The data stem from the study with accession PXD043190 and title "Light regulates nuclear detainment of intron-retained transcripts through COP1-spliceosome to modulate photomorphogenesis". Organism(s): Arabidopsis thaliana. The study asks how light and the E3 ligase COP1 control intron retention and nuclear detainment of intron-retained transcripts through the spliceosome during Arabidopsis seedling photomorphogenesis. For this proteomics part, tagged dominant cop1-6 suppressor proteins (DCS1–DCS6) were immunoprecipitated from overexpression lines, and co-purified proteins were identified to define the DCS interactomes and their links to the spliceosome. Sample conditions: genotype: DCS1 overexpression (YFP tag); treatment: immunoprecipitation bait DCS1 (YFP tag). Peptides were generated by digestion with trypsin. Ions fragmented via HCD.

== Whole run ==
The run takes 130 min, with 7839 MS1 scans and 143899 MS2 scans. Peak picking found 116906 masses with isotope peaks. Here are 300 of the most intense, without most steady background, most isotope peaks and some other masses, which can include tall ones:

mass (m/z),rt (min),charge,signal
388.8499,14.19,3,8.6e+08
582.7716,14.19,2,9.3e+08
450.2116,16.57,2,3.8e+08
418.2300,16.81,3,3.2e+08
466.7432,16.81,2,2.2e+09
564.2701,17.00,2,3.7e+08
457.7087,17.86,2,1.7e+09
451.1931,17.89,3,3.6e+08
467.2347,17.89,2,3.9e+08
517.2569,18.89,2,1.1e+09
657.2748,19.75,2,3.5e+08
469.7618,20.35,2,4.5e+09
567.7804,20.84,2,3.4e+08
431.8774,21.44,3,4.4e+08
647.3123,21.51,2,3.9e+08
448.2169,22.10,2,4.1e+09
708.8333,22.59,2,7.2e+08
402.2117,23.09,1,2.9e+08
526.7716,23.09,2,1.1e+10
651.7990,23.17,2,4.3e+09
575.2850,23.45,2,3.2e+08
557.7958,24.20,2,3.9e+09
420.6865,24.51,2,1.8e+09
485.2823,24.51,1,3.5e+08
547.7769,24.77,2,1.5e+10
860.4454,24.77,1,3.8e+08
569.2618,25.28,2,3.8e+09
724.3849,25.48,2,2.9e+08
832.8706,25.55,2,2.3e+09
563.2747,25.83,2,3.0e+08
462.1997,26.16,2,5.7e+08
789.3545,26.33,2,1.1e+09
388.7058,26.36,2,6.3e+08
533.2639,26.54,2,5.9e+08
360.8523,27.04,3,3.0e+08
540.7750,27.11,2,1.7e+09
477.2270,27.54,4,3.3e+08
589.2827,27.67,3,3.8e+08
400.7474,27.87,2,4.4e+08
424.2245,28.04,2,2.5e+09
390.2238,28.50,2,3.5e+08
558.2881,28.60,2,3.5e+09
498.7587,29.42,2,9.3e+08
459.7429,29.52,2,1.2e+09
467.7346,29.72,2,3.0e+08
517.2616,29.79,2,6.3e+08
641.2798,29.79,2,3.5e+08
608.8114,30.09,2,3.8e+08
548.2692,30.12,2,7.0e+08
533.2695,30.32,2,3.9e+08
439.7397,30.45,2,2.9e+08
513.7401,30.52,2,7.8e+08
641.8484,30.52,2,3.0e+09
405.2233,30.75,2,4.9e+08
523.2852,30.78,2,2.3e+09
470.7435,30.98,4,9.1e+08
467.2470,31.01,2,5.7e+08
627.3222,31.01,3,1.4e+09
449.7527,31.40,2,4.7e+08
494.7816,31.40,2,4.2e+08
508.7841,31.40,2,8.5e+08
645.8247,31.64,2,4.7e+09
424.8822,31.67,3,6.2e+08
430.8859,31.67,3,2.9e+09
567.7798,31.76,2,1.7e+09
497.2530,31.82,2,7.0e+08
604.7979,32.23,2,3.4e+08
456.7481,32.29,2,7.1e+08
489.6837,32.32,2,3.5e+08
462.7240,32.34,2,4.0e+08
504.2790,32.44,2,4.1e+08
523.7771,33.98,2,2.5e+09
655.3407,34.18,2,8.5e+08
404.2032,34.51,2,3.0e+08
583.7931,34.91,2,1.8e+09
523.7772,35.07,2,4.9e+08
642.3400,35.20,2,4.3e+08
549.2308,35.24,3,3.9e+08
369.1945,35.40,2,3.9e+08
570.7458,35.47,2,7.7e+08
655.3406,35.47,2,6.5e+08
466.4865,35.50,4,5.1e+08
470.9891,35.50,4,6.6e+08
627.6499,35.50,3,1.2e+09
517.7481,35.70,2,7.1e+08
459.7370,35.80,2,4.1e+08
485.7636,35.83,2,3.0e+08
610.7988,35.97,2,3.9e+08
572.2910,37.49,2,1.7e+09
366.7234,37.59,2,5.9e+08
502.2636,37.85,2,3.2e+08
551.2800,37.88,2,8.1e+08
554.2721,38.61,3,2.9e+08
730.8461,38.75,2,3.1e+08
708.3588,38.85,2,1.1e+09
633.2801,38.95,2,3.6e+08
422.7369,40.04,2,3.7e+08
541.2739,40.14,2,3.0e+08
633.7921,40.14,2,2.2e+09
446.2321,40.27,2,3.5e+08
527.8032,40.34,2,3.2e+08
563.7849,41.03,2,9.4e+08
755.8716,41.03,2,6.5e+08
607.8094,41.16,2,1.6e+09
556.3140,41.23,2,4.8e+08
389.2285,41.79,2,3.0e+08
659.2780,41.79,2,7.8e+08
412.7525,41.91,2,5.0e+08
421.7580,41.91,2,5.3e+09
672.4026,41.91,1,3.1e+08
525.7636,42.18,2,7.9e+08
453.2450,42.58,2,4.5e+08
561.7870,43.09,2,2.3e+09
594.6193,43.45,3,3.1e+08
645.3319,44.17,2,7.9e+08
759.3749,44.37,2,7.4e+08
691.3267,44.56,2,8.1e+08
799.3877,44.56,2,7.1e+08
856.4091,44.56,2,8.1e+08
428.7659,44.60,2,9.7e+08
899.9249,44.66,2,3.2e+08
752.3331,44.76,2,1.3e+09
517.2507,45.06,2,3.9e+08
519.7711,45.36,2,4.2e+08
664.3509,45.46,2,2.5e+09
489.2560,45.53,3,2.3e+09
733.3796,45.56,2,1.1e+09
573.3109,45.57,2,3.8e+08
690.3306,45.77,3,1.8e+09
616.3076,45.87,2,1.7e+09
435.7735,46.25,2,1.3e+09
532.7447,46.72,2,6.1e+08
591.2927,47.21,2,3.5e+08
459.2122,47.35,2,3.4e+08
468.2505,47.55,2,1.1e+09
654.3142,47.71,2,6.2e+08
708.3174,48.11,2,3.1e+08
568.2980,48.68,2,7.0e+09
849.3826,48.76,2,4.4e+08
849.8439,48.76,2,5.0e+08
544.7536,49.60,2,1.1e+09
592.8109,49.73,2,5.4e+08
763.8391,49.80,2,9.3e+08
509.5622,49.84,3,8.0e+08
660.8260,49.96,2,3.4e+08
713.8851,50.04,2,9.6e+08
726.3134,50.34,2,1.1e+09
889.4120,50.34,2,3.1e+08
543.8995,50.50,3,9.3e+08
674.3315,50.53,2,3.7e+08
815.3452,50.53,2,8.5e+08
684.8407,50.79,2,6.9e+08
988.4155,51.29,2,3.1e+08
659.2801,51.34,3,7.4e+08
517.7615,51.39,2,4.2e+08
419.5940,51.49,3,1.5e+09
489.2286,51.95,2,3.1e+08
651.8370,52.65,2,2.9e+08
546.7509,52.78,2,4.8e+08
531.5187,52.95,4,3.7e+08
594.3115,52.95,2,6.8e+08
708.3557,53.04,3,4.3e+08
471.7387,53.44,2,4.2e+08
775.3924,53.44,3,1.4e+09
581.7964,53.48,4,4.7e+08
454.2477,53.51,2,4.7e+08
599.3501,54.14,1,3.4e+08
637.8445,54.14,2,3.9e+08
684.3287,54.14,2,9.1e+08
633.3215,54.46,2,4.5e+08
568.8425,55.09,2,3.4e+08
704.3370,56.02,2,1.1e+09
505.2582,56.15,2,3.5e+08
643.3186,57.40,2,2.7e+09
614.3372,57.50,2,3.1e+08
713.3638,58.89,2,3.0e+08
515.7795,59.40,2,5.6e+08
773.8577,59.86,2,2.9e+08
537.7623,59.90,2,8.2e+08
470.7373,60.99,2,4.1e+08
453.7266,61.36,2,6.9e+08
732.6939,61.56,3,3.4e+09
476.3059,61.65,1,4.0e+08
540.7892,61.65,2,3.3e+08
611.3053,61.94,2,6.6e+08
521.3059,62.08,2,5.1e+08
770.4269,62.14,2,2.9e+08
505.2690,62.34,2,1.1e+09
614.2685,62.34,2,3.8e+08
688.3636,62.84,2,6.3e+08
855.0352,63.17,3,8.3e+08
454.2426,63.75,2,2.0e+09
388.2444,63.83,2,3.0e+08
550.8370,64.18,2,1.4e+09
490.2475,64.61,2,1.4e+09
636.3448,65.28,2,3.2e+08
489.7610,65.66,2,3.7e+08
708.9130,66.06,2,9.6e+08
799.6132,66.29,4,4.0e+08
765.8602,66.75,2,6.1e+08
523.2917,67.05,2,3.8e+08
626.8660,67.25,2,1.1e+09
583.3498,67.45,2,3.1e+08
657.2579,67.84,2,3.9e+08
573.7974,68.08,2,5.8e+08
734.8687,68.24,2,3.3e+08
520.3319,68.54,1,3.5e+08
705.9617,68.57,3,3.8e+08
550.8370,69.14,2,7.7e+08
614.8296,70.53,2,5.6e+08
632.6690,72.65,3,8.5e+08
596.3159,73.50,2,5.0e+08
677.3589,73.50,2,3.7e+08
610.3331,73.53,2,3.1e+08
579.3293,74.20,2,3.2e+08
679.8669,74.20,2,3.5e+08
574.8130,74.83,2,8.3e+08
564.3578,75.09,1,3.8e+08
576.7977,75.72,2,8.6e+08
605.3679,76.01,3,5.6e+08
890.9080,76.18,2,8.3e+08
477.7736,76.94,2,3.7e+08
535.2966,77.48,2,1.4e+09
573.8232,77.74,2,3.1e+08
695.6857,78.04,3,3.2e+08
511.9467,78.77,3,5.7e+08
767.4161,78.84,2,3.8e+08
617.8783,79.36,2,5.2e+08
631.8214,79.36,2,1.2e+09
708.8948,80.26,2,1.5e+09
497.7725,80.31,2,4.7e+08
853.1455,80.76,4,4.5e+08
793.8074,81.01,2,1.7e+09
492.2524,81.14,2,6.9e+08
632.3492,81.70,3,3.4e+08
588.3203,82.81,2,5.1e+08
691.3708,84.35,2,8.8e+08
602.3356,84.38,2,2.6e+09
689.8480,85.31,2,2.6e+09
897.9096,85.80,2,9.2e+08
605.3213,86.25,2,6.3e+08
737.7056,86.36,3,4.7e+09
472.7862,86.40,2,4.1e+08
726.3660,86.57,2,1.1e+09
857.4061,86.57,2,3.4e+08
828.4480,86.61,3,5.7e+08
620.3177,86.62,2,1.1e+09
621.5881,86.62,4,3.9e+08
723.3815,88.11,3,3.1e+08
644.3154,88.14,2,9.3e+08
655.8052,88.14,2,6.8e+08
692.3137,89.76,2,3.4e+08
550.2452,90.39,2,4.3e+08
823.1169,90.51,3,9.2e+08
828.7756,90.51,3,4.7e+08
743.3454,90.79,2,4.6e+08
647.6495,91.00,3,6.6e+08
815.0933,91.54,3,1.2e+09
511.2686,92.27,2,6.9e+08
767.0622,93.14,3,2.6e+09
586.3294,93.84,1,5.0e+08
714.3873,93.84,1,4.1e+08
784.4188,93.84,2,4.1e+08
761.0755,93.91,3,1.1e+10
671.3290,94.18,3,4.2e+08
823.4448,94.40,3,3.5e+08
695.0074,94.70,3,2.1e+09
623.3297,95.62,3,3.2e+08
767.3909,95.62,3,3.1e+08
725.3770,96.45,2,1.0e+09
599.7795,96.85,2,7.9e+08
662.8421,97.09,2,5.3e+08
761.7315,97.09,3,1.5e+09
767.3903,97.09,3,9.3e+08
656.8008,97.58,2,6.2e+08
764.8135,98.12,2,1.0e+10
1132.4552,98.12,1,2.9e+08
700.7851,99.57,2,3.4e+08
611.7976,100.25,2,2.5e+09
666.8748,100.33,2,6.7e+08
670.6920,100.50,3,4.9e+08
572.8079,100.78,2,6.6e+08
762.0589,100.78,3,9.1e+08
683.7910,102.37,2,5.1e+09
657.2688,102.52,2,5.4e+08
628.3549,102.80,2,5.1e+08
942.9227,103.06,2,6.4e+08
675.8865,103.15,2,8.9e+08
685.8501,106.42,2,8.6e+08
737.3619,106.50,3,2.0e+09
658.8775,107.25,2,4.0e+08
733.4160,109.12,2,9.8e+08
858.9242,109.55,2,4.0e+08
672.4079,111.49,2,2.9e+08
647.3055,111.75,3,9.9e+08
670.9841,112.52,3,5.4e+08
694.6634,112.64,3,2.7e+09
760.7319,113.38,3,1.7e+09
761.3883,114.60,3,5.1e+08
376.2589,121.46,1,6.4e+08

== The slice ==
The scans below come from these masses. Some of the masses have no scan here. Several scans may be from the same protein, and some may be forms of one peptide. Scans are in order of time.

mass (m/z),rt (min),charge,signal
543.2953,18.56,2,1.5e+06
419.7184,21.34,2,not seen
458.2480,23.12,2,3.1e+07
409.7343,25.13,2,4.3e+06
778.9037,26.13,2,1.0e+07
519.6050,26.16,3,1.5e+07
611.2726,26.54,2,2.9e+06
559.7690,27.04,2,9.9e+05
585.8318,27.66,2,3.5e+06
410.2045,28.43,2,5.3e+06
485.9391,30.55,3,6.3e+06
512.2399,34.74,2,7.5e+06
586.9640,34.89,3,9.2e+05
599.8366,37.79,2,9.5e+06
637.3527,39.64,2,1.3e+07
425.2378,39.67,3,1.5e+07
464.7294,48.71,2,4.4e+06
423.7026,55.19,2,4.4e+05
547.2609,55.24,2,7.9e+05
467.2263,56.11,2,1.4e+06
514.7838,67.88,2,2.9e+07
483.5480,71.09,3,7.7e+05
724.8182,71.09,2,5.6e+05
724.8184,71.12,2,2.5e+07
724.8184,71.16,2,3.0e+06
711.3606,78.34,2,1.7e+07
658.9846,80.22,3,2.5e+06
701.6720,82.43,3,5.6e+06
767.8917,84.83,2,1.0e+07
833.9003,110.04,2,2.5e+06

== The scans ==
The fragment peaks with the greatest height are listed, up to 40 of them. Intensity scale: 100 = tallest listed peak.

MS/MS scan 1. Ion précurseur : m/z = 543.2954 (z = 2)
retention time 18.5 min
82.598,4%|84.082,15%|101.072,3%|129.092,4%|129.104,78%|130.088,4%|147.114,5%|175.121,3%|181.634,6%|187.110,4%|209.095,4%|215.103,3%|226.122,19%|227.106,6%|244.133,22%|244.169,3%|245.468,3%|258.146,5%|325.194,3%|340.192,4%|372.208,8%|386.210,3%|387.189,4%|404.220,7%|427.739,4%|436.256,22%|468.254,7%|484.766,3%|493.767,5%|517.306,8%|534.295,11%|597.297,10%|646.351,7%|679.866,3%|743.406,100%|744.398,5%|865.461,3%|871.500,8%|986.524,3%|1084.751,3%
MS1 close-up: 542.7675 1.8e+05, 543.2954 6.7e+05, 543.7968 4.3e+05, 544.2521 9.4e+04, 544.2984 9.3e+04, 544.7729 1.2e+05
Possible sequences:
1. VDKPEIQEK - 0.99
Explained peaks: 84.082 immonium K-NH3, 101.072 immonium Q, 129.104 y1-H2O, 130.088 y1-NH3, 147.114 y1, 187.110 a2, 209.095 internal PE-H2O, 215.103 b2, 227.106 internal PE, 244.133 internal DK, 258.146 y2-H2O, 325.194 b3-H2O, 340.192 internal PEI, 372.208 y6^2, 386.210 y3-H2O, 387.189 y3-NH3, 404.220 y3, 427.739 y7-NH3^2, 436.256 y7^2, 468.254 internal PEIQ, 484.766 y8-H2O^2, 493.767 y8^2, 517.306 y4, 534.295 p-H2O^2, 597.297 internal PEIQE, 646.351 y5, 743.406 y6, 871.500 y7, 986.524 y8

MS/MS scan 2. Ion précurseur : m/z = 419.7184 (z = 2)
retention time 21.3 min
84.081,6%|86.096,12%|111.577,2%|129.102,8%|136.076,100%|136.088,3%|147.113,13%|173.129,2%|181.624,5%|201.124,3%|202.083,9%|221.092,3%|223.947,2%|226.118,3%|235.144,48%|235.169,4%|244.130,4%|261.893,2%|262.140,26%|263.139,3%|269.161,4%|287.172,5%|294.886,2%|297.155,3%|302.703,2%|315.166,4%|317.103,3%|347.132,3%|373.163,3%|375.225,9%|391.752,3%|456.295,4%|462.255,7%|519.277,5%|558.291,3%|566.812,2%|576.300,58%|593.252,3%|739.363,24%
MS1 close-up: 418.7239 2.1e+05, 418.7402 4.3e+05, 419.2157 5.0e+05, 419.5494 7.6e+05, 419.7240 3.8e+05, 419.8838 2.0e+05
Possible sequences:
1. VYGGSLDK - 0.99
Explained peaks: 84.081 immonium K-NH3, 86.096 immonium L/I, 129.102 y1-H2O, 136.076 immonium Y, 147.113 y1, 173.129 internal SL-CO, 201.124 internal SL, 202.083 internal GGS, 221.092 internal YG, 235.144 a2, 244.130 y2-H2O, 262.140 y2, 263.139 b2, 315.166 internal GGSL, 375.225 y3, 462.255 y4, 519.277 y5, 558.291 y6-H2O, 576.300 y6, 739.363 y7

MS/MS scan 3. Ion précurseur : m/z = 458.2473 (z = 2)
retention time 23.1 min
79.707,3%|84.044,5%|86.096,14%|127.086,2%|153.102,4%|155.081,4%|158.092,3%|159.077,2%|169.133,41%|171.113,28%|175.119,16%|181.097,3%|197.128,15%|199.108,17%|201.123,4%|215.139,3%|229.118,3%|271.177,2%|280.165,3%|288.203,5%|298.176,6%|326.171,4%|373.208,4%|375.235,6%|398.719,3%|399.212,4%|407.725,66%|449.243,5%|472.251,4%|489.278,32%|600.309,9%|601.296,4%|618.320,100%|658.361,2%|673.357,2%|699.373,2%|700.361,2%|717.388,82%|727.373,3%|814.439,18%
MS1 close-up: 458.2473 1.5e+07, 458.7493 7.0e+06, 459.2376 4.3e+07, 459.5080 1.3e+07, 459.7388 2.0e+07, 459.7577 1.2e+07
Possible sequences:
1. TPVENSLR - 0.99
Explained peaks: 84.044 immonium E-H2O, 86.096 immonium L/I, 158.092 y1-NH3, 169.133 internal PV-CO, 171.113 a2, 175.119 y1, 181.097 b2-H2O, 197.128 internal PV, 199.108 b2, 201.123 internal SL, 229.118 internal VE, 271.177 y2-NH3, 280.165 b3-H2O, 288.203 y2, 298.176 b3, 326.171 internal PVE, 375.235 y3, 398.719 y7-H2O^2, 399.212 y7-NH3^2, 407.725 y7^2, 449.243 p-H2O^2, 472.251 y4-NH3, 489.278 y4, 600.309 y5-H2O, 601.296 y5-NH3, 618.320 y5, 699.373 y6-H2O, 700.361 y6-NH3, 717.388 y6, 814.439 y7

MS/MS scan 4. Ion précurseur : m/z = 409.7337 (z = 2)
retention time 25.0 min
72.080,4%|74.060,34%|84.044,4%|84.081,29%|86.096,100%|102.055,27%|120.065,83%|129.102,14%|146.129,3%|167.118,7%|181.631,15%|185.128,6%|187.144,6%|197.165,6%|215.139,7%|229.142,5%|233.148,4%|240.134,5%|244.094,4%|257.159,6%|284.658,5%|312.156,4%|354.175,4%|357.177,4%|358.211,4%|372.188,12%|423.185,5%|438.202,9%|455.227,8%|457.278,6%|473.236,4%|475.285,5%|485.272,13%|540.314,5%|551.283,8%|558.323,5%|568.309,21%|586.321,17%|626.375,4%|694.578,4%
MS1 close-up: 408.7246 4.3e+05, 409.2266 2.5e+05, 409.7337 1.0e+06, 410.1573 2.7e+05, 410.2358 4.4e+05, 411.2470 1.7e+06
Possible sequences:
1. KQDITIT - 0.98
Explained peaks: 74.060 immonium T, 84.044 immonium Q-NH3, 84.081 immonium K-NH3, 86.096 immonium L/I, 102.055 y1-H2O, 120.065 y1, 215.139 y2-H2O, 233.148 y2, 240.134 b2-NH3, 244.094 internal QD, 257.159 b2, 284.658 b5-H2O^2, 354.175 b3-H2O, 357.177 internal QDI, 372.188 b3, 457.278 a4, 485.272 b4, 558.323 a5, 568.309 b5-H2O, 586.321 b5

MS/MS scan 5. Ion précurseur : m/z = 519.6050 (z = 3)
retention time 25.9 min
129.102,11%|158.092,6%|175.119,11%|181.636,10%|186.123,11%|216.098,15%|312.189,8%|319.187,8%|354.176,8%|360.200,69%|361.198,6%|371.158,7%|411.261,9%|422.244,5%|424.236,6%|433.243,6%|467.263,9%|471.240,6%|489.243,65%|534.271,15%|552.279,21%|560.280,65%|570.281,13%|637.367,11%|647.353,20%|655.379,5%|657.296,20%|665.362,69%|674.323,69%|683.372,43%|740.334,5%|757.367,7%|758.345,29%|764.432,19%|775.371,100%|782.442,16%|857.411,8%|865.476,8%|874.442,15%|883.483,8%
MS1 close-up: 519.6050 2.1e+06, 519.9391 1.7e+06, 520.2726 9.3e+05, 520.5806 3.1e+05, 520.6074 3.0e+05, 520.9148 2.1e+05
Possible sequences:
1. EGGKPTIVTNAEGQR - 0.99
Explained peaks: 158.092 y1-NH3, 175.119 y1, 186.123 internal GK, 216.098 a3, 354.176 b4-H2O, 360.200 y3, 411.261 internal PTIV, 433.243 b9-H2O^2, 489.243 y4, 552.279 b6-H2O, 560.280 y5, 655.379 a7, 657.296 y6-NH3, 665.362 b7-H2O, 674.323 y6, 683.372 b7, 757.367 y7-H2O, 758.345 y7-NH3, 764.432 b8-H2O, 775.371 y7, 782.442 b8, 857.411 y8-NH3, 865.476 b9-H2O, 874.442 y8, 883.483 b9

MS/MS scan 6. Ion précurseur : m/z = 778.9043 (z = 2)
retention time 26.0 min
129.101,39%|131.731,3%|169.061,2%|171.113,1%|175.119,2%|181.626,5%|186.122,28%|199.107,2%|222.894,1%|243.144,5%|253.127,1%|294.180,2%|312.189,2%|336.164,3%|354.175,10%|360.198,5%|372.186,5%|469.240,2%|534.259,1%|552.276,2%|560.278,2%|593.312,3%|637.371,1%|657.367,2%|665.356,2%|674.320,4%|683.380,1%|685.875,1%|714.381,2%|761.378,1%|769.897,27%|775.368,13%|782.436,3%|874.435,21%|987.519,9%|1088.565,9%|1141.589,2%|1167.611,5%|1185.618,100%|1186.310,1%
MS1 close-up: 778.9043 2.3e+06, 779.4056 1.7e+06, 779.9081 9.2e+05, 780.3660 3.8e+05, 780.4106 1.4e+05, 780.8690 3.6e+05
Same neutral mass as scan 5, in a different charge state and at about the same time. Shared peaks include scan 5's b8, y1, y3, y5, y6, y7 and y8.
Possible sequences:
1. EGGKPTIVTNAEGQR - 0.99
Explained peaks: 169.061 b2-H2O, 171.113 internal PT-CO, 175.119 y1, 186.122 internal GK, 199.107 internal PT, 243.144 internal GGK, 294.180 internal PTI-H2O, 312.189 internal PTI, 354.175 b4-H2O, 360.198 y3, 372.186 b4, 469.240 b5, 552.276 b6-H2O, 560.278 y5, 593.312 y11^2, 657.367 y12^2, 665.356 b7-H2O, 674.320 y6, 685.875 y13^2, 714.381 y14^2, 769.897 p-H2O^2, 775.368 y7, 782.436 b8, 874.435 y8, 987.519 y9, 1088.565 y10, 1167.611 y11-H2O, 1185.618 y11

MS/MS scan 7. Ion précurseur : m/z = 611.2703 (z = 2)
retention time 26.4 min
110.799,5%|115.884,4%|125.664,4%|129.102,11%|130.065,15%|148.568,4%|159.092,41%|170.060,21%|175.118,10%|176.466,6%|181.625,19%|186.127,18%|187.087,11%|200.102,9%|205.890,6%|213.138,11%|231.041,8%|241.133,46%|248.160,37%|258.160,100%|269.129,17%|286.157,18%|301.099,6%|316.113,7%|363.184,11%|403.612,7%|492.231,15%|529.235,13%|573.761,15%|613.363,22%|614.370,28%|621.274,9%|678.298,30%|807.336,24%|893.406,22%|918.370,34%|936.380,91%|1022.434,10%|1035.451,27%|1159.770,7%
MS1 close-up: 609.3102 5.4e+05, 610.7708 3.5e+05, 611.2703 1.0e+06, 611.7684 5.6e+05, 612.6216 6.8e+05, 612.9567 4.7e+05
Possible sequences:
1. WVEEGEEDTK - 0.90
Explained peaks: 129.102 y1-H2O, 159.092 immonium W, 248.160 y2, 258.160 a2, 286.157 b2, 316.113 internal EEG, 363.184 y3, 492.231 y4, 621.274 y5, 678.298 y6, 807.336 y7, 918.370 y8-H2O, 936.380 y8, 1035.451 y9

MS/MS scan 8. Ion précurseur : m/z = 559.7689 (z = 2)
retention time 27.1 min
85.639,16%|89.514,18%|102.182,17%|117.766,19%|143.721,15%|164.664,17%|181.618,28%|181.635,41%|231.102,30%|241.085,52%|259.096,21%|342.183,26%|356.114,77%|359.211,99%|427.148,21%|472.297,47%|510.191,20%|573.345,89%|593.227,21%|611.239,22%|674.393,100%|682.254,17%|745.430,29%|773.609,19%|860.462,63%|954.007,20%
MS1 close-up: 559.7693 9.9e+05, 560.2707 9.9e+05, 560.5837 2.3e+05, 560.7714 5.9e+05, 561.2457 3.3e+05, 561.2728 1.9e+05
Possible sequences:
1. EEDATTLPSR - 0.99
Explained peaks: 231.102 a2, 241.085 b2-H2O, 259.096 b2, 342.183 y3-NH3, 356.114 b3-H2O, 359.211 y3, 427.148 b4-H2O, 472.297 y4, 573.345 y5, 674.393 y6, 745.430 y7, 860.462 y8

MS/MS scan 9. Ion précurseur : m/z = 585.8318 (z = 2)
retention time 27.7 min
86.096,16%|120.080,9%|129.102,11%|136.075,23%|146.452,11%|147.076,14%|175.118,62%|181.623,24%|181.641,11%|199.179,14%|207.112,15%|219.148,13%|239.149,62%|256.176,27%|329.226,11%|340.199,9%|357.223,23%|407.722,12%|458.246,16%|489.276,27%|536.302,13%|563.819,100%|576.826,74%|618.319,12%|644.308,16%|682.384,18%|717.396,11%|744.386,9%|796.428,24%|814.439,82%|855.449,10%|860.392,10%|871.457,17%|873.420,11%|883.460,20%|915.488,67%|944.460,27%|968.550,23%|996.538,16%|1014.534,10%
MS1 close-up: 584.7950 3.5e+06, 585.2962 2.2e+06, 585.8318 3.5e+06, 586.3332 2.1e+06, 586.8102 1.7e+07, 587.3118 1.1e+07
Compared with scan 3, the neutral mass is about 255.17 Da heavier. Shared peaks include scan 3's y1, y4, y5, y7 and y7^2.
Possible sequences:
1. VRTPVENSLR - 0.99
Explained peaks: 86.096 immonium L/I, 175.118 y1, 239.149 b2-NH3, 256.176 b2, 329.226 a3, 340.199 b3-NH3, 357.223 b3, 407.722 y7^2, 458.246 y8^2, 489.276 y4, 536.302 y9^2, 576.826 p-H2O^2, 618.319 y5, 682.384 b6, 796.428 b7, 814.439 y7, 883.460 b8, 915.488 y8, 968.550 a9, 996.538 b9

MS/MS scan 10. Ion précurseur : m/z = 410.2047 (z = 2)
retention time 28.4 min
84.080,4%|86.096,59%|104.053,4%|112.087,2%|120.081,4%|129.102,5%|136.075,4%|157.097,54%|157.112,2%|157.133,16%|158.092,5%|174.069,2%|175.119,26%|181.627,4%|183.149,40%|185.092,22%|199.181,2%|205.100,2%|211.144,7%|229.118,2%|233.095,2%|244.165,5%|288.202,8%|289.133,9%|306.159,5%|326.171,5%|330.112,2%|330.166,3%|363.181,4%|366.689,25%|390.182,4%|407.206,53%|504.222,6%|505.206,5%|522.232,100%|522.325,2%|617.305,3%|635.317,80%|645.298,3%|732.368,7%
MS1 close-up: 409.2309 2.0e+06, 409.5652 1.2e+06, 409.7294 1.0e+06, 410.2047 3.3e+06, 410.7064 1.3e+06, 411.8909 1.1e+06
Possible sequences:
1. SPIDTMR - 0.99
Explained peaks: 86.096 immonium L/I, 104.053 immonium M, 112.087 immonium R-NH3, 157.097 a2, 158.092 y1-NH3, 175.119 y1, 183.149 internal PI-CO, 185.092 b2, 205.100 internal TM-CO, 211.144 internal PI, 229.118 internal ID, 233.095 internal TM, 289.133 y2-NH3, 306.159 y2, 326.171 internal PID, 330.166 internal IDT, 366.689 y6^2, 390.182 y3-NH3, 407.206 y3, 504.222 y4-H2O, 505.206 y4-NH3, 522.232 y4, 617.305 y5-H2O, 635.317 y5, 732.368 y6

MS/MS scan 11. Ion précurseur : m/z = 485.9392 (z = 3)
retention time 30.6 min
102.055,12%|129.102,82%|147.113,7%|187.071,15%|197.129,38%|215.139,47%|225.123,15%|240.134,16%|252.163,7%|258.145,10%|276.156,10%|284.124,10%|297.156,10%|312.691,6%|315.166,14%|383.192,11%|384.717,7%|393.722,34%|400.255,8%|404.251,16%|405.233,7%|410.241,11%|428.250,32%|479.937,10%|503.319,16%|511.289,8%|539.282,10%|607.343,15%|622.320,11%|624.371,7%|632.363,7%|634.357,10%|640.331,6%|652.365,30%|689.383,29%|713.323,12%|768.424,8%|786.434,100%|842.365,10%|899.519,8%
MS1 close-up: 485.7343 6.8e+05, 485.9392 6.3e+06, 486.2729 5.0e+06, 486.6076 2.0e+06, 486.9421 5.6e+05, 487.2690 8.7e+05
Possible sequences:
1. ELGEKIPGEVKEK - 0.99
Explained peaks: 102.055 a1, 129.102 y1-H2O, 147.113 y1, 187.071 internal GE, 215.139 a2, 225.123 b2-H2O, 252.163 y4^2, 258.145 y2-H2O, 276.156 y2, 284.124 internal PGE, 297.156 internal GEK-H2O, 315.166 internal GEK, 383.192 internal PGEV, 384.717 y7-H2O^2, 393.722 y7^2, 404.251 y3, 405.233 y11^3, 428.250 internal LGEK, 479.937 p-H2O^3, 503.319 y4, 511.289 internal PGEVK, 539.282 b5-H2O, 607.343 y11^2, 632.363 y5, 640.331 internal PGEVKE, 652.365 b6-H2O, 689.383 y6, 768.424 y7-H2O, 786.434 y7, 899.519 y8

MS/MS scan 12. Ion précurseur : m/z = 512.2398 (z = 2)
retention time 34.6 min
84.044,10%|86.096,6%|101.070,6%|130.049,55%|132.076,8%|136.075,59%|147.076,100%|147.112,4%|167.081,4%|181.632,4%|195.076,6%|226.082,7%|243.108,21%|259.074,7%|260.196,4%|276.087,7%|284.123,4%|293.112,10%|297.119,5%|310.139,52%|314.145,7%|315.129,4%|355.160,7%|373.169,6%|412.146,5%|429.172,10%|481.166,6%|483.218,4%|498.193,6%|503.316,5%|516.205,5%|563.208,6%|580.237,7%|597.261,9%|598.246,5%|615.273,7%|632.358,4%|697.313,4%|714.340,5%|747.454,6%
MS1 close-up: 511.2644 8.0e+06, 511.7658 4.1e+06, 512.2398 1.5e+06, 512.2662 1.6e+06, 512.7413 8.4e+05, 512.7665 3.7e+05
Possible sequences:
1. NQADSVVYQ - 0.99
Explained peaks: 84.044 immonium Q-NH3, 101.070 immonium Q, 130.049 y1-NH3, 136.075 immonium Y, 147.076 y1, 226.082 b2-NH3, 243.108 b2, 293.112 y2-NH3, 297.119 b3-NH3, 310.139 y2, 314.145 b3, 315.129 internal QAD, 373.169 internal ADSV, 412.146 b4-NH3, 429.172 b4, 498.193 b5-H2O, 516.205 b5, 597.261 b6-H2O, 598.246 b6-NH3, 615.273 b6, 697.313 b7-NH3, 714.340 b7

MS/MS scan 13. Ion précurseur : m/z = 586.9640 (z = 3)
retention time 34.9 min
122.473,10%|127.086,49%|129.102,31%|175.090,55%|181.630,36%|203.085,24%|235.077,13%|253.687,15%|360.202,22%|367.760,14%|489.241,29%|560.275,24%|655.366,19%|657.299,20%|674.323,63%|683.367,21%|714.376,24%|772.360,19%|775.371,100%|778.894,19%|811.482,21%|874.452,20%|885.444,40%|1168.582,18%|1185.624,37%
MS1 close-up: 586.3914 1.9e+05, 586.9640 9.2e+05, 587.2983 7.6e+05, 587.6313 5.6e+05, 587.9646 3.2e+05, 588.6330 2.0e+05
Relative to scan 6, the neutral mass is about 202.08 Da heavier. Shared peaks include scan 6's y3, y5, y6, y7, y8, y11 and y14^2.
Possible sequences:
1. AMEGGKPTIVTNAEGQR - 0.99
Explained peaks: 175.090 a2, 203.085 b2, 360.202 y3, 489.241 y4, 560.275 y5, 657.299 y6-NH3, 674.323 y6, 714.376 y14^2, 772.360 b8, 775.371 y7, 778.894 y15^2, 874.452 y8, 885.444 b9, 1168.582 y11-NH3, 1185.624 y11

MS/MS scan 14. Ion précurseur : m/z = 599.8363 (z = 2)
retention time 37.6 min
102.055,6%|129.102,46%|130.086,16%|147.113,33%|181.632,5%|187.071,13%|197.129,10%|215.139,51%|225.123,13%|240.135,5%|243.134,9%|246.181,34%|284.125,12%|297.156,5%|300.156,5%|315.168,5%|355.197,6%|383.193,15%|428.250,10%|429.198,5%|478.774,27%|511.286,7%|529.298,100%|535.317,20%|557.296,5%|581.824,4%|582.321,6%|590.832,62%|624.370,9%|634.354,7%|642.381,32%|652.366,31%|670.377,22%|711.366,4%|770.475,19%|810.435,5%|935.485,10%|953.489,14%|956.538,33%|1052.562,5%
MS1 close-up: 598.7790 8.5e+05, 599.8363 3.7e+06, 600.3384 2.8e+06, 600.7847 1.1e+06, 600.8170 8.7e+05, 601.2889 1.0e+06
Against scan 11, the neutral mass is about 257.14 Da lighter. The peaks in common include scan 11's y1. Shifted by that mass, divided by the ion's charge: scan 11's y4 to 246.181 (y2 here), y7 to 529.298 (y5 here), y8 to 642.381 (y6 here), y11^2 to 478.774 (y9^2 here).
Possible sequences:
1. ELGEKIPGEVK - 0.99
Explained peaks: 102.055 a1, 129.102 y1-H2O, 130.086 y1-NH3, 147.113 y1, 187.071 internal GE, 215.139 a2, 225.123 b2-H2O, 243.134 b2, 246.181 y2, 284.125 internal PGE, 297.156 internal GEK-H2O, 300.156 b3, 315.168 internal GEK, 383.193 internal PGEV, 428.250 internal LGEK, 429.198 b4, 478.774 y9^2, 511.286 y5-H2O, 529.298 y5, 535.317 y10^2, 557.296 b5, 590.832 p-H2O^2, 624.370 y6-H2O, 642.381 y6, 652.366 b6-H2O, 670.377 b6, 770.475 y7, 935.485 b9-H2O, 953.489 b9, 956.538 y9, 1052.562 b10

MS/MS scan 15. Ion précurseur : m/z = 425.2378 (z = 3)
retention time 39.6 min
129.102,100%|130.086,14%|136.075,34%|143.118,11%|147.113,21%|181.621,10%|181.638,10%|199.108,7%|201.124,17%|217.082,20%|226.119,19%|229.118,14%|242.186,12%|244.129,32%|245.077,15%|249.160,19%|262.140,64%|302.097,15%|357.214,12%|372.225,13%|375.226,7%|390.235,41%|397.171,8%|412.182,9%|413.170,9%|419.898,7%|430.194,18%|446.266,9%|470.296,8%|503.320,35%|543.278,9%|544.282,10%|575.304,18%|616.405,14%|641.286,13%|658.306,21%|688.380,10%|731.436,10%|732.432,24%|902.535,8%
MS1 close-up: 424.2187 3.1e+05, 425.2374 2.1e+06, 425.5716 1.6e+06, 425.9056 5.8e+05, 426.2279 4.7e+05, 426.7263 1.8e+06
Possible sequences:
1. KDEGIDLLKDK - 0.99
Explained peaks: 129.102 y1-H2O, 130.086 y1-NH3, 147.113 y1, 201.124 internal ID-CO, 217.082 internal DE-CO, 226.119 b2-H2O, 229.118 internal ID, 242.186 internal LK, 244.129 b2, 245.077 internal DE, 262.140 y2, 302.097 internal DEG, 357.214 y6-H2O^2, 372.225 y3-H2O, 390.235 y3, 412.182 b4-H2O, 413.170 b4-NH3, 430.194 b4, 470.296 internal DLLK, 503.320 y4, 543.278 b5, 616.405 y5, 658.306 b6, 731.436 y6

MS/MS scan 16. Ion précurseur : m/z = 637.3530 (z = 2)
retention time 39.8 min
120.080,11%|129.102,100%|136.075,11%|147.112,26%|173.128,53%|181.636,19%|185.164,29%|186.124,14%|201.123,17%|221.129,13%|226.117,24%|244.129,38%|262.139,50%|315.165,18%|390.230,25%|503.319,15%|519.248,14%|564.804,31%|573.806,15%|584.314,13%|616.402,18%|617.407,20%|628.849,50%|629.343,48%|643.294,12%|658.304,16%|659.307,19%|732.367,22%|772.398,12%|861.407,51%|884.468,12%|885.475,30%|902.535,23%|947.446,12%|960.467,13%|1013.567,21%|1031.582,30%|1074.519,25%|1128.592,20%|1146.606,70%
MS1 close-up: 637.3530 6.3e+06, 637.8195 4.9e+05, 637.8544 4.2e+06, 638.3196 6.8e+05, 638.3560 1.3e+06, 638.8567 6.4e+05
The same neutral mass as scan 15, at another charge and at about the same time. The peaks in common include scan 15's b2, b6, y1, y2, y3, y4 and y5.
Possible sequences:
1. KDEGIDLLKDK - 0.99
Explained peaks: 129.102 y1-H2O, 147.112 y1, 226.117 b2-H2O, 244.129 b2, 262.139 y2, 390.230 y3, 503.319 y4, 616.402 y5, 658.304 b6, 884.468 b8

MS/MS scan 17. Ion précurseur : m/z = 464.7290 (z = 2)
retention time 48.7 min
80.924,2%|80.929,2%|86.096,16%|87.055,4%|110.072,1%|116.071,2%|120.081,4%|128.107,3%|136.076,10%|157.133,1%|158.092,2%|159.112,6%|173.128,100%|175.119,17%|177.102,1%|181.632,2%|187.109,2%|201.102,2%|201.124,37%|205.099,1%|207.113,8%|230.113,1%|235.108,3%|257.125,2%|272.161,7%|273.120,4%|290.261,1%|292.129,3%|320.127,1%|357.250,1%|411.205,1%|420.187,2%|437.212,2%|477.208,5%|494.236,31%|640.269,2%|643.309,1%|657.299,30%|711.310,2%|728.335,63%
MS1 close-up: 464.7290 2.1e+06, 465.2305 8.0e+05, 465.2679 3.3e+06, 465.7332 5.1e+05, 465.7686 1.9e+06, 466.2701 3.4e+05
Possible sequences:
1. SLAYGFDR - 0.99
Explained peaks: 86.096 immonium L/I, 120.081 immonium F, 136.076 immonium Y, 158.092 y1-NH3, 173.128 a2, 175.119 y1, 177.102 internal GF-CO, 201.124 b2, 205.099 internal GF, 207.113 internal AY-CO, 235.108 internal AY, 272.161 b3, 273.120 y2-NH3, 292.129 internal AYG, 320.127 internal GFD, 420.187 y3-NH3, 437.212 y3, 477.208 y4-NH3, 494.236 y4, 640.269 y5-NH3, 657.299 y5, 711.310 y6-NH3, 728.335 y6

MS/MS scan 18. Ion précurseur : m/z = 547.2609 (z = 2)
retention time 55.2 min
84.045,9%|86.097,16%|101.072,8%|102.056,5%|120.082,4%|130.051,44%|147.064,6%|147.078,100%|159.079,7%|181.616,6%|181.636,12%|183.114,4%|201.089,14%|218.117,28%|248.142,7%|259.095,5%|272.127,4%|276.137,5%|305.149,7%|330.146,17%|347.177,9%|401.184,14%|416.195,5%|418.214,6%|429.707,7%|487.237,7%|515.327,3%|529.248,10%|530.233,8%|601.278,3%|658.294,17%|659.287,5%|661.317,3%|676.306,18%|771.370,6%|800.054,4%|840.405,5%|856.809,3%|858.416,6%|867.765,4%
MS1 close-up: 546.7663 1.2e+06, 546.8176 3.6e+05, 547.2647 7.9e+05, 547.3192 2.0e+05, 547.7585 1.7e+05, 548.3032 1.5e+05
Possible sequences:
1. QFAAEEISAQ - 0.99
Explained peaks: 84.045 immonium E-H2O, 86.097 immonium L/I, 101.072 a1, 102.056 immonium E, 120.082 immonium F, 130.051 y1-NH3, 147.078 y1, 159.079 internal SA, 201.089 y2-NH3, 218.117 y2, 248.142 a2, 259.095 internal EE, 272.127 internal AAE, 276.137 b2, 305.149 y3, 330.146 b3-NH3, 347.177 b3, 401.184 b4-NH3, 418.214 b4, 529.248 b5-H2O, 530.233 b5-NH3, 658.294 b6-H2O, 659.287 y6-NH3, 676.306 b6, 771.370 b7-H2O, 858.416 b8-H2O

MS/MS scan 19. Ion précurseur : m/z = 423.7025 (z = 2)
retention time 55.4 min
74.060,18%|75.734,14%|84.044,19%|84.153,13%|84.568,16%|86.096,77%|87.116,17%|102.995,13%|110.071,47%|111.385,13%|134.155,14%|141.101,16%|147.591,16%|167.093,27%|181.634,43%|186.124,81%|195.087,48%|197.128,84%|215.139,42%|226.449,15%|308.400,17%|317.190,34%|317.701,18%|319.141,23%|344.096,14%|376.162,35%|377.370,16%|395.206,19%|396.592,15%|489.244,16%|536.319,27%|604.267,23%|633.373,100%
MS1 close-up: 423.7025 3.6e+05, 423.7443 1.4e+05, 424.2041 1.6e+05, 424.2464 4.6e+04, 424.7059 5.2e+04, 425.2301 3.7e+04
Possible sequences:
1. ELDLGHY - 0.75
2. other - 0.25
Explained peaks: 84.044 immonium E-H2O, 86.096 immonium L/I, 110.071 immonium H, 215.139 a2, 319.141 y2, 376.162 y3, 489.244 y4, 604.267 y5

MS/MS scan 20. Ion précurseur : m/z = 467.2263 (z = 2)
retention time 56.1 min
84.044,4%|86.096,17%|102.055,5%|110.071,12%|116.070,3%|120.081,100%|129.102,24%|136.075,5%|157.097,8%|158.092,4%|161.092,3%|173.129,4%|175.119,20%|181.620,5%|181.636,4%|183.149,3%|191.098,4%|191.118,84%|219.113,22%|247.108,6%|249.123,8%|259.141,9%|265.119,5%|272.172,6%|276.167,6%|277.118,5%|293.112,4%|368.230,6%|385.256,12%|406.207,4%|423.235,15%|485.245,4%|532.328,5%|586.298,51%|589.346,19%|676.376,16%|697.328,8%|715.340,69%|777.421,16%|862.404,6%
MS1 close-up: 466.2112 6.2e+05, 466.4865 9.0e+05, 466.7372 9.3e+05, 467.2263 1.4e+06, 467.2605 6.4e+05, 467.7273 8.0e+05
Possible sequences:
1. AFEYFTR - 0.99
Explained peaks: 84.044 immonium E-H2O, 102.055 immonium E, 120.081 immonium F, 136.075 immonium Y, 158.092 y1-NH3, 175.119 y1, 191.118 a2, 219.113 b2, 249.123 internal FT, 259.141 y2-NH3, 265.119 internal EY-CO, 276.167 y2, 277.118 internal FE, 293.112 internal EY, 406.207 y3-NH3, 423.235 y3, 586.298 y4, 697.328 y5-H2O, 715.340 y5, 862.404 y6

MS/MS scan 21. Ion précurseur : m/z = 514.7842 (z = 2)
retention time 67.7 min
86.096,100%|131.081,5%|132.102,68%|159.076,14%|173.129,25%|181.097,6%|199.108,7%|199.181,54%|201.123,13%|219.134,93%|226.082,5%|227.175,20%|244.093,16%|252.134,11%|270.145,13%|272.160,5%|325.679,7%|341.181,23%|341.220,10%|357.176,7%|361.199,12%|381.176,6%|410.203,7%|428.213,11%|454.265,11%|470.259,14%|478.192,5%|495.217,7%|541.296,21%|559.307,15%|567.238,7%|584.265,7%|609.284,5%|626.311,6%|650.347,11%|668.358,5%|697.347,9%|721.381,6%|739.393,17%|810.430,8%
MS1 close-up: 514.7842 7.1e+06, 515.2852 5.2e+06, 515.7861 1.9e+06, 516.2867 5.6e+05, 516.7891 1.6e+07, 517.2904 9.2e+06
Possible sequences:
1. IINEPTAASL - 0.99
Explained peaks: 86.096 immonium L/I, 131.081 internal AS-CO, 132.102 y1, 159.076 internal AS, 181.097 internal PT-H2O, 199.108 internal PT, 199.181 a2, 201.123 y2-H2O, 219.134 y2, 226.082 internal NE-H2O, 227.175 b2, 244.093 internal NE, 252.134 internal PTA-H2O, 270.145 internal PTA, 272.160 y3-H2O, 341.181 internal PTAA, 341.220 b3, 357.176 internal INE, 428.213 internal PTAAS, 470.259 b4, 541.296 y6-H2O, 559.307 y6, 650.347 b6-H2O, 668.358 b6, 721.381 b7-H2O, 739.393 b7, 810.430 b8

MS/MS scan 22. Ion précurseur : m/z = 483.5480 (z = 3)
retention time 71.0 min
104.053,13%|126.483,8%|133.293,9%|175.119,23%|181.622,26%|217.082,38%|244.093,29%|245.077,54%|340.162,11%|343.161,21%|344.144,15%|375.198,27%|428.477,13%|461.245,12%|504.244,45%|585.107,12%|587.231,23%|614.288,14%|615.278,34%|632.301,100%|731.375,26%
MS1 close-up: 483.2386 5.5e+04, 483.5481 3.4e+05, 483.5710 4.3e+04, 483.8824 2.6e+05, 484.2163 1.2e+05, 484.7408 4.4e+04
Possible sequences:
1. DEVDQMVQEAER - 0.99
Explained peaks: 104.053 immonium M, 175.119 y1, 217.082 a2, 244.093 internal DQ, 245.077 b2, 343.161 internal VDQ, 344.144 b3, 375.198 y3, 504.244 y4, 587.231 b5, 614.288 y5-H2O, 615.278 y5-NH3, 632.301 y5, 731.375 y6

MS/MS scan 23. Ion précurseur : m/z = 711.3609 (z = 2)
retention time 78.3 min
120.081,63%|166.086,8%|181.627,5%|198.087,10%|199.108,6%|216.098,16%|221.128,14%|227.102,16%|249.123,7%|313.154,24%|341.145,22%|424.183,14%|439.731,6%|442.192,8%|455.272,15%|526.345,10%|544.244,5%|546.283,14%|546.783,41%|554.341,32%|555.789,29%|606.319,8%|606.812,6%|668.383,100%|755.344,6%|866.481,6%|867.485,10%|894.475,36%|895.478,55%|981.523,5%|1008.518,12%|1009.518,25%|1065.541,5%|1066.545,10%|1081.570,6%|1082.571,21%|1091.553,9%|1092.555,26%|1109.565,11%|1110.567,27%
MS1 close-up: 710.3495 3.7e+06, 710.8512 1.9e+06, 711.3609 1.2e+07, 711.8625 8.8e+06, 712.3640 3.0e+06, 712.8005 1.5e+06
Possible sequences:
1. RQAVVNPENTFF - 0.99
Explained peaks: 120.081 immonium F, 166.086 y1, 198.087 internal NT-H2O, 199.108 internal PE-CO, 216.098 internal NT, 221.128 internal TF-CO, 227.102 internal PE, 249.123 internal TF, 313.154 y2, 341.145 internal NPE, 442.192 internal PENT, 455.272 b4, 526.345 a5, 546.283 b10-H2O^2, 554.341 b5, 668.383 b6, 866.481 a8, 894.475 b8, 1008.518 b9, 1081.570 a10, 1091.553 b10-H2O, 1109.565 b10

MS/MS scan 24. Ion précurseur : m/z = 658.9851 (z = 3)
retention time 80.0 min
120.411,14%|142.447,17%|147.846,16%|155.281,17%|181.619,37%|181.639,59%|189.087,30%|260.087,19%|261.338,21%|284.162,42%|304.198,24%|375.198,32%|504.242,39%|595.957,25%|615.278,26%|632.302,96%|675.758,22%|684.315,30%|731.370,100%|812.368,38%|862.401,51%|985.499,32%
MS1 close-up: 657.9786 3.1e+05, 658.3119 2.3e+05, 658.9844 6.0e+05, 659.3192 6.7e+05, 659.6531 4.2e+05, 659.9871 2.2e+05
Against scan 22, this peptide measures about 526.31 Da heavier. The peaks in common include that scan's y3, y4, y5 and y6.
Possible sequences:
1. STLPKDEVDQMVQEAER - 0.90
Explained peaks: 189.087 b2, 284.162 b3-H2O, 375.198 y3, 504.242 y4, 615.278 y5-NH3, 632.302 y5, 731.370 y6, 862.401 y7

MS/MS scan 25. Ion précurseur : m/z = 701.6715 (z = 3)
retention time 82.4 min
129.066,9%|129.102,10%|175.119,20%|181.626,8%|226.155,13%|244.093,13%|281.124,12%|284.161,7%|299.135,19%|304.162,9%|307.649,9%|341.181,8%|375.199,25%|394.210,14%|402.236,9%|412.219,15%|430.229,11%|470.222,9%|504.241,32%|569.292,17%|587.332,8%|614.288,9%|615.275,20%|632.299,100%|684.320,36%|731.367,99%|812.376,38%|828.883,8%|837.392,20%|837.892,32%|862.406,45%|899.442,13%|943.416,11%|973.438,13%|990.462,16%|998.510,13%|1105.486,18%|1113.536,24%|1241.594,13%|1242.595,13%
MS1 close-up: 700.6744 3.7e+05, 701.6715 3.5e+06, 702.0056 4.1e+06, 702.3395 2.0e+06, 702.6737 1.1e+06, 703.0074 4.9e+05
Relative to scan 24, the neutral mass is about 128.06 Da heavier. The peaks in common include scan 24's y3, y4, y5, y6 and y7.
Possible sequences:
1. GASTLPKDEVDQMVQEAER - 0.99
Explained peaks: 129.066 b2, 175.119 y1, 226.155 internal PK, 244.093 internal DQ, 299.135 b4-H2O, 304.162 y2, 307.649 y5-H2O^2, 341.181 internal PKD, 375.199 y3, 402.236 a5, 412.219 b5-H2O, 430.229 b5, 470.222 internal PKDE, 504.241 y4, 569.292 internal PKDEV, 614.288 y5-H2O, 615.275 y5-NH3, 632.299 y5, 684.320 internal PKDEVD, 731.367 y6, 828.883 y14-NH3^2, 837.392 y14^2, 837.892 y14^2 isotope, 862.406 y7, 899.442 b9, 973.438 y8-NH3, 990.462 y8, 998.510 b10, 1105.486 y9, 1113.536 b11, 1241.594 b12, 1242.595 b12 isotope

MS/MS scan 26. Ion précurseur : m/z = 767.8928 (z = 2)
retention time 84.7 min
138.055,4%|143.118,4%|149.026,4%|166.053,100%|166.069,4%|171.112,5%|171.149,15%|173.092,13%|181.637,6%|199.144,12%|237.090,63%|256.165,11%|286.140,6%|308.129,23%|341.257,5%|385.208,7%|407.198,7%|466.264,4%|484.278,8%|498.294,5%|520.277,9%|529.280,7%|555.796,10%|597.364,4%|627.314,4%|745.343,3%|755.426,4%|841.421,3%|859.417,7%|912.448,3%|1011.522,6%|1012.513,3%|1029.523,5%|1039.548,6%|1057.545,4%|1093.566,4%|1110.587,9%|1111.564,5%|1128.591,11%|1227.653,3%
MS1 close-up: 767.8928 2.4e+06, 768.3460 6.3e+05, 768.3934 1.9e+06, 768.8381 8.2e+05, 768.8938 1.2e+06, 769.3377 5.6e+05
Possible sequences:
1. VVGIDLGTTNSAVAAM[Oxidation] - 0.99
Explained peaks: 143.118 internal GI-CO, 166.053 y1, 171.112 internal GI, 171.149 a2, 173.092 y2-CH4SO, 199.144 b2, 237.090 y2, 256.165 b3, 286.140 internal GID, 308.129 y3, 385.208 internal VGID, 407.198 y4, 466.264 b5-H2O, 484.278 b5, 597.364 b6, 755.426 b8, 1039.548 b11-H2O, 1057.545 b11, 1110.587 b12-H2O, 1111.564 b12-NH3, 1128.591 b12, 1227.653 b13

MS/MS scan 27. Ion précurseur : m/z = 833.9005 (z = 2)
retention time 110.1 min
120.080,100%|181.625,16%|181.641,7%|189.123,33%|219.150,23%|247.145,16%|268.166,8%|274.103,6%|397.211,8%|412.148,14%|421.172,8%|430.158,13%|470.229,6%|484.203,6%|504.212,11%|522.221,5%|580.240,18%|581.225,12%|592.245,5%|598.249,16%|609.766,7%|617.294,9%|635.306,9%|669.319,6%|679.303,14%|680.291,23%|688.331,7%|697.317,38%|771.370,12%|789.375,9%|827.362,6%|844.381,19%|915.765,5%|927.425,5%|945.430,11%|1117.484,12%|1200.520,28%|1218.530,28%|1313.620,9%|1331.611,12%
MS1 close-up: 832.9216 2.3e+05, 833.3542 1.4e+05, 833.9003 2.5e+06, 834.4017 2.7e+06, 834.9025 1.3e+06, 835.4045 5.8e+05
Possible sequences:
1. EGENPAVFTGDTLFVA - 0.99
Explained peaks: 120.080 immonium F, 189.123 y2, 219.150 internal VF-CO, 247.145 internal VF, 268.166 internal PAV, 274.103 internal TGD, 412.148 b4-H2O, 421.172 internal FTGD, 430.158 b4, 580.240 b6-H2O, 581.225 b6-NH3, 598.249 b6, 669.319 a7, 679.303 b7-H2O, 680.291 b7-NH3, 697.317 b7, 827.362 b8-NH3, 844.381 b8, 927.425 b9-H2O, 945.430 b9, 1117.484 b11, 1200.520 b12-H2O, 1218.530 b12, 1313.620 b13-H2O, 1331.611 b13

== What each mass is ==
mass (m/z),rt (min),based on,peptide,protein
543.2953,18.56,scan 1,VDKPEIQEK,GLX2-2
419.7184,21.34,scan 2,VYGGSLDK,GLX2-2
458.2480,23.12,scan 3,TPVENSLR,HSP70-6 (or a close relative)
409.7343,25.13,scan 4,KQDITIT,HSP70-6 (or a close relative)
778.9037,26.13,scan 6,EGGKPTIVTNAEGQR,HSP70-6 (or a close relative)
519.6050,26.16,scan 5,EGGKPTIVTNAEGQR,HSP70-6 (or a close relative)
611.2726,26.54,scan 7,WVEEGEEDTK,PPR4
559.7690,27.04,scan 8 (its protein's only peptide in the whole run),EEDATTLPSR,Similarity to transcription regulator (Q9FK48) (rests on one peptide)
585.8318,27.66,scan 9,VRTPVENSLR,HSP70-6 (or a close relative)
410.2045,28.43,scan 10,SPIDTMR,GLX2-2
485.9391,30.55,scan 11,ELGEKIPGEVKEK,HSP70-6
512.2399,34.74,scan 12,NQADSVVYQ,HSP70-6 (or a close relative)
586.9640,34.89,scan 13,AMEGGKPTIVTNAEGQR,HSP70-6 (or a close relative)
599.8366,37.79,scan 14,ELGEKIPGEVK,HSP70-6
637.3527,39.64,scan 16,KDEGIDLLKDK,HSP70-6 (or a close relative)
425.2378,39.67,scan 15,KDEGIDLLKDK,HSP70-6 (or a close relative)
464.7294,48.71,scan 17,SLAYGFDR,HSP70-6
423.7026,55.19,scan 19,ELDLGHY (uncertain),"CLASP, if the peptide is right"
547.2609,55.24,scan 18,QFAAEEISAQ,HSP70-6 (or a close relative)
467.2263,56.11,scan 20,AFEYFTR,PPR4
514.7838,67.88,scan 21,IINEPTAASL,HSP70-6 (or a close relative)
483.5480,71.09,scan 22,DEVDQMVQEAER,HSP70-6
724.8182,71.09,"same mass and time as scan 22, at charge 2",DEVDQMVQEAER,HSP70-6
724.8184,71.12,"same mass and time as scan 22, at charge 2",DEVDQMVQEAER,HSP70-6
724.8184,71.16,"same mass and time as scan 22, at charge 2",DEVDQMVQEAER,HSP70-6
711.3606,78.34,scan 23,RQAVVNPENTFF,HSP70-6 (or a close relative)
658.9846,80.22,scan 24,STLPKDEVDQMVQEAER,HSP70-6
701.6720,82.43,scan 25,GASTLPKDEVDQMVQEAER,HSP70-6
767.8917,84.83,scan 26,VVGIDLGTTNSAVAAM[Oxidation],HSP70-6 (or a close relative)
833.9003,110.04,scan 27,EGENPAVFTGDTLFVA,GLX2-2

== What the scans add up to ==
- Scans 1, 2, 10 and 27: 4 peptides of Hydroxyacylglutathione hydrolase cytoplasmic (GLX2-2, O24496). These scans cover residues 75-82, 125-140, 228-236 and 241-247 of its 258 residues.
- Scans 3, 4, 5, 6, 9, 11, 12, 13, 14, 15, 16, 17, 18, 21, 22, 23, 24, 25 and 26: 17 peptides of Heat shock 70 kDa protein 6, chloroplastic (HSP70-6, Q9STW6). These scans cover residues 80-110, 132-143, 185-194, 244-259, 317-327, 387-396, 567-592, 608-616 and 623-635 of its 718 residues. 11 of the peptides could also come from a close relative.
- Scans 7 and 20: 2 peptides of Pentatricopeptide repeat-containing protein At5g04810, chloroplastic (PPR4, Q0WMY5). These scans cover residues 256-265 and 678-684 of its 952 residues.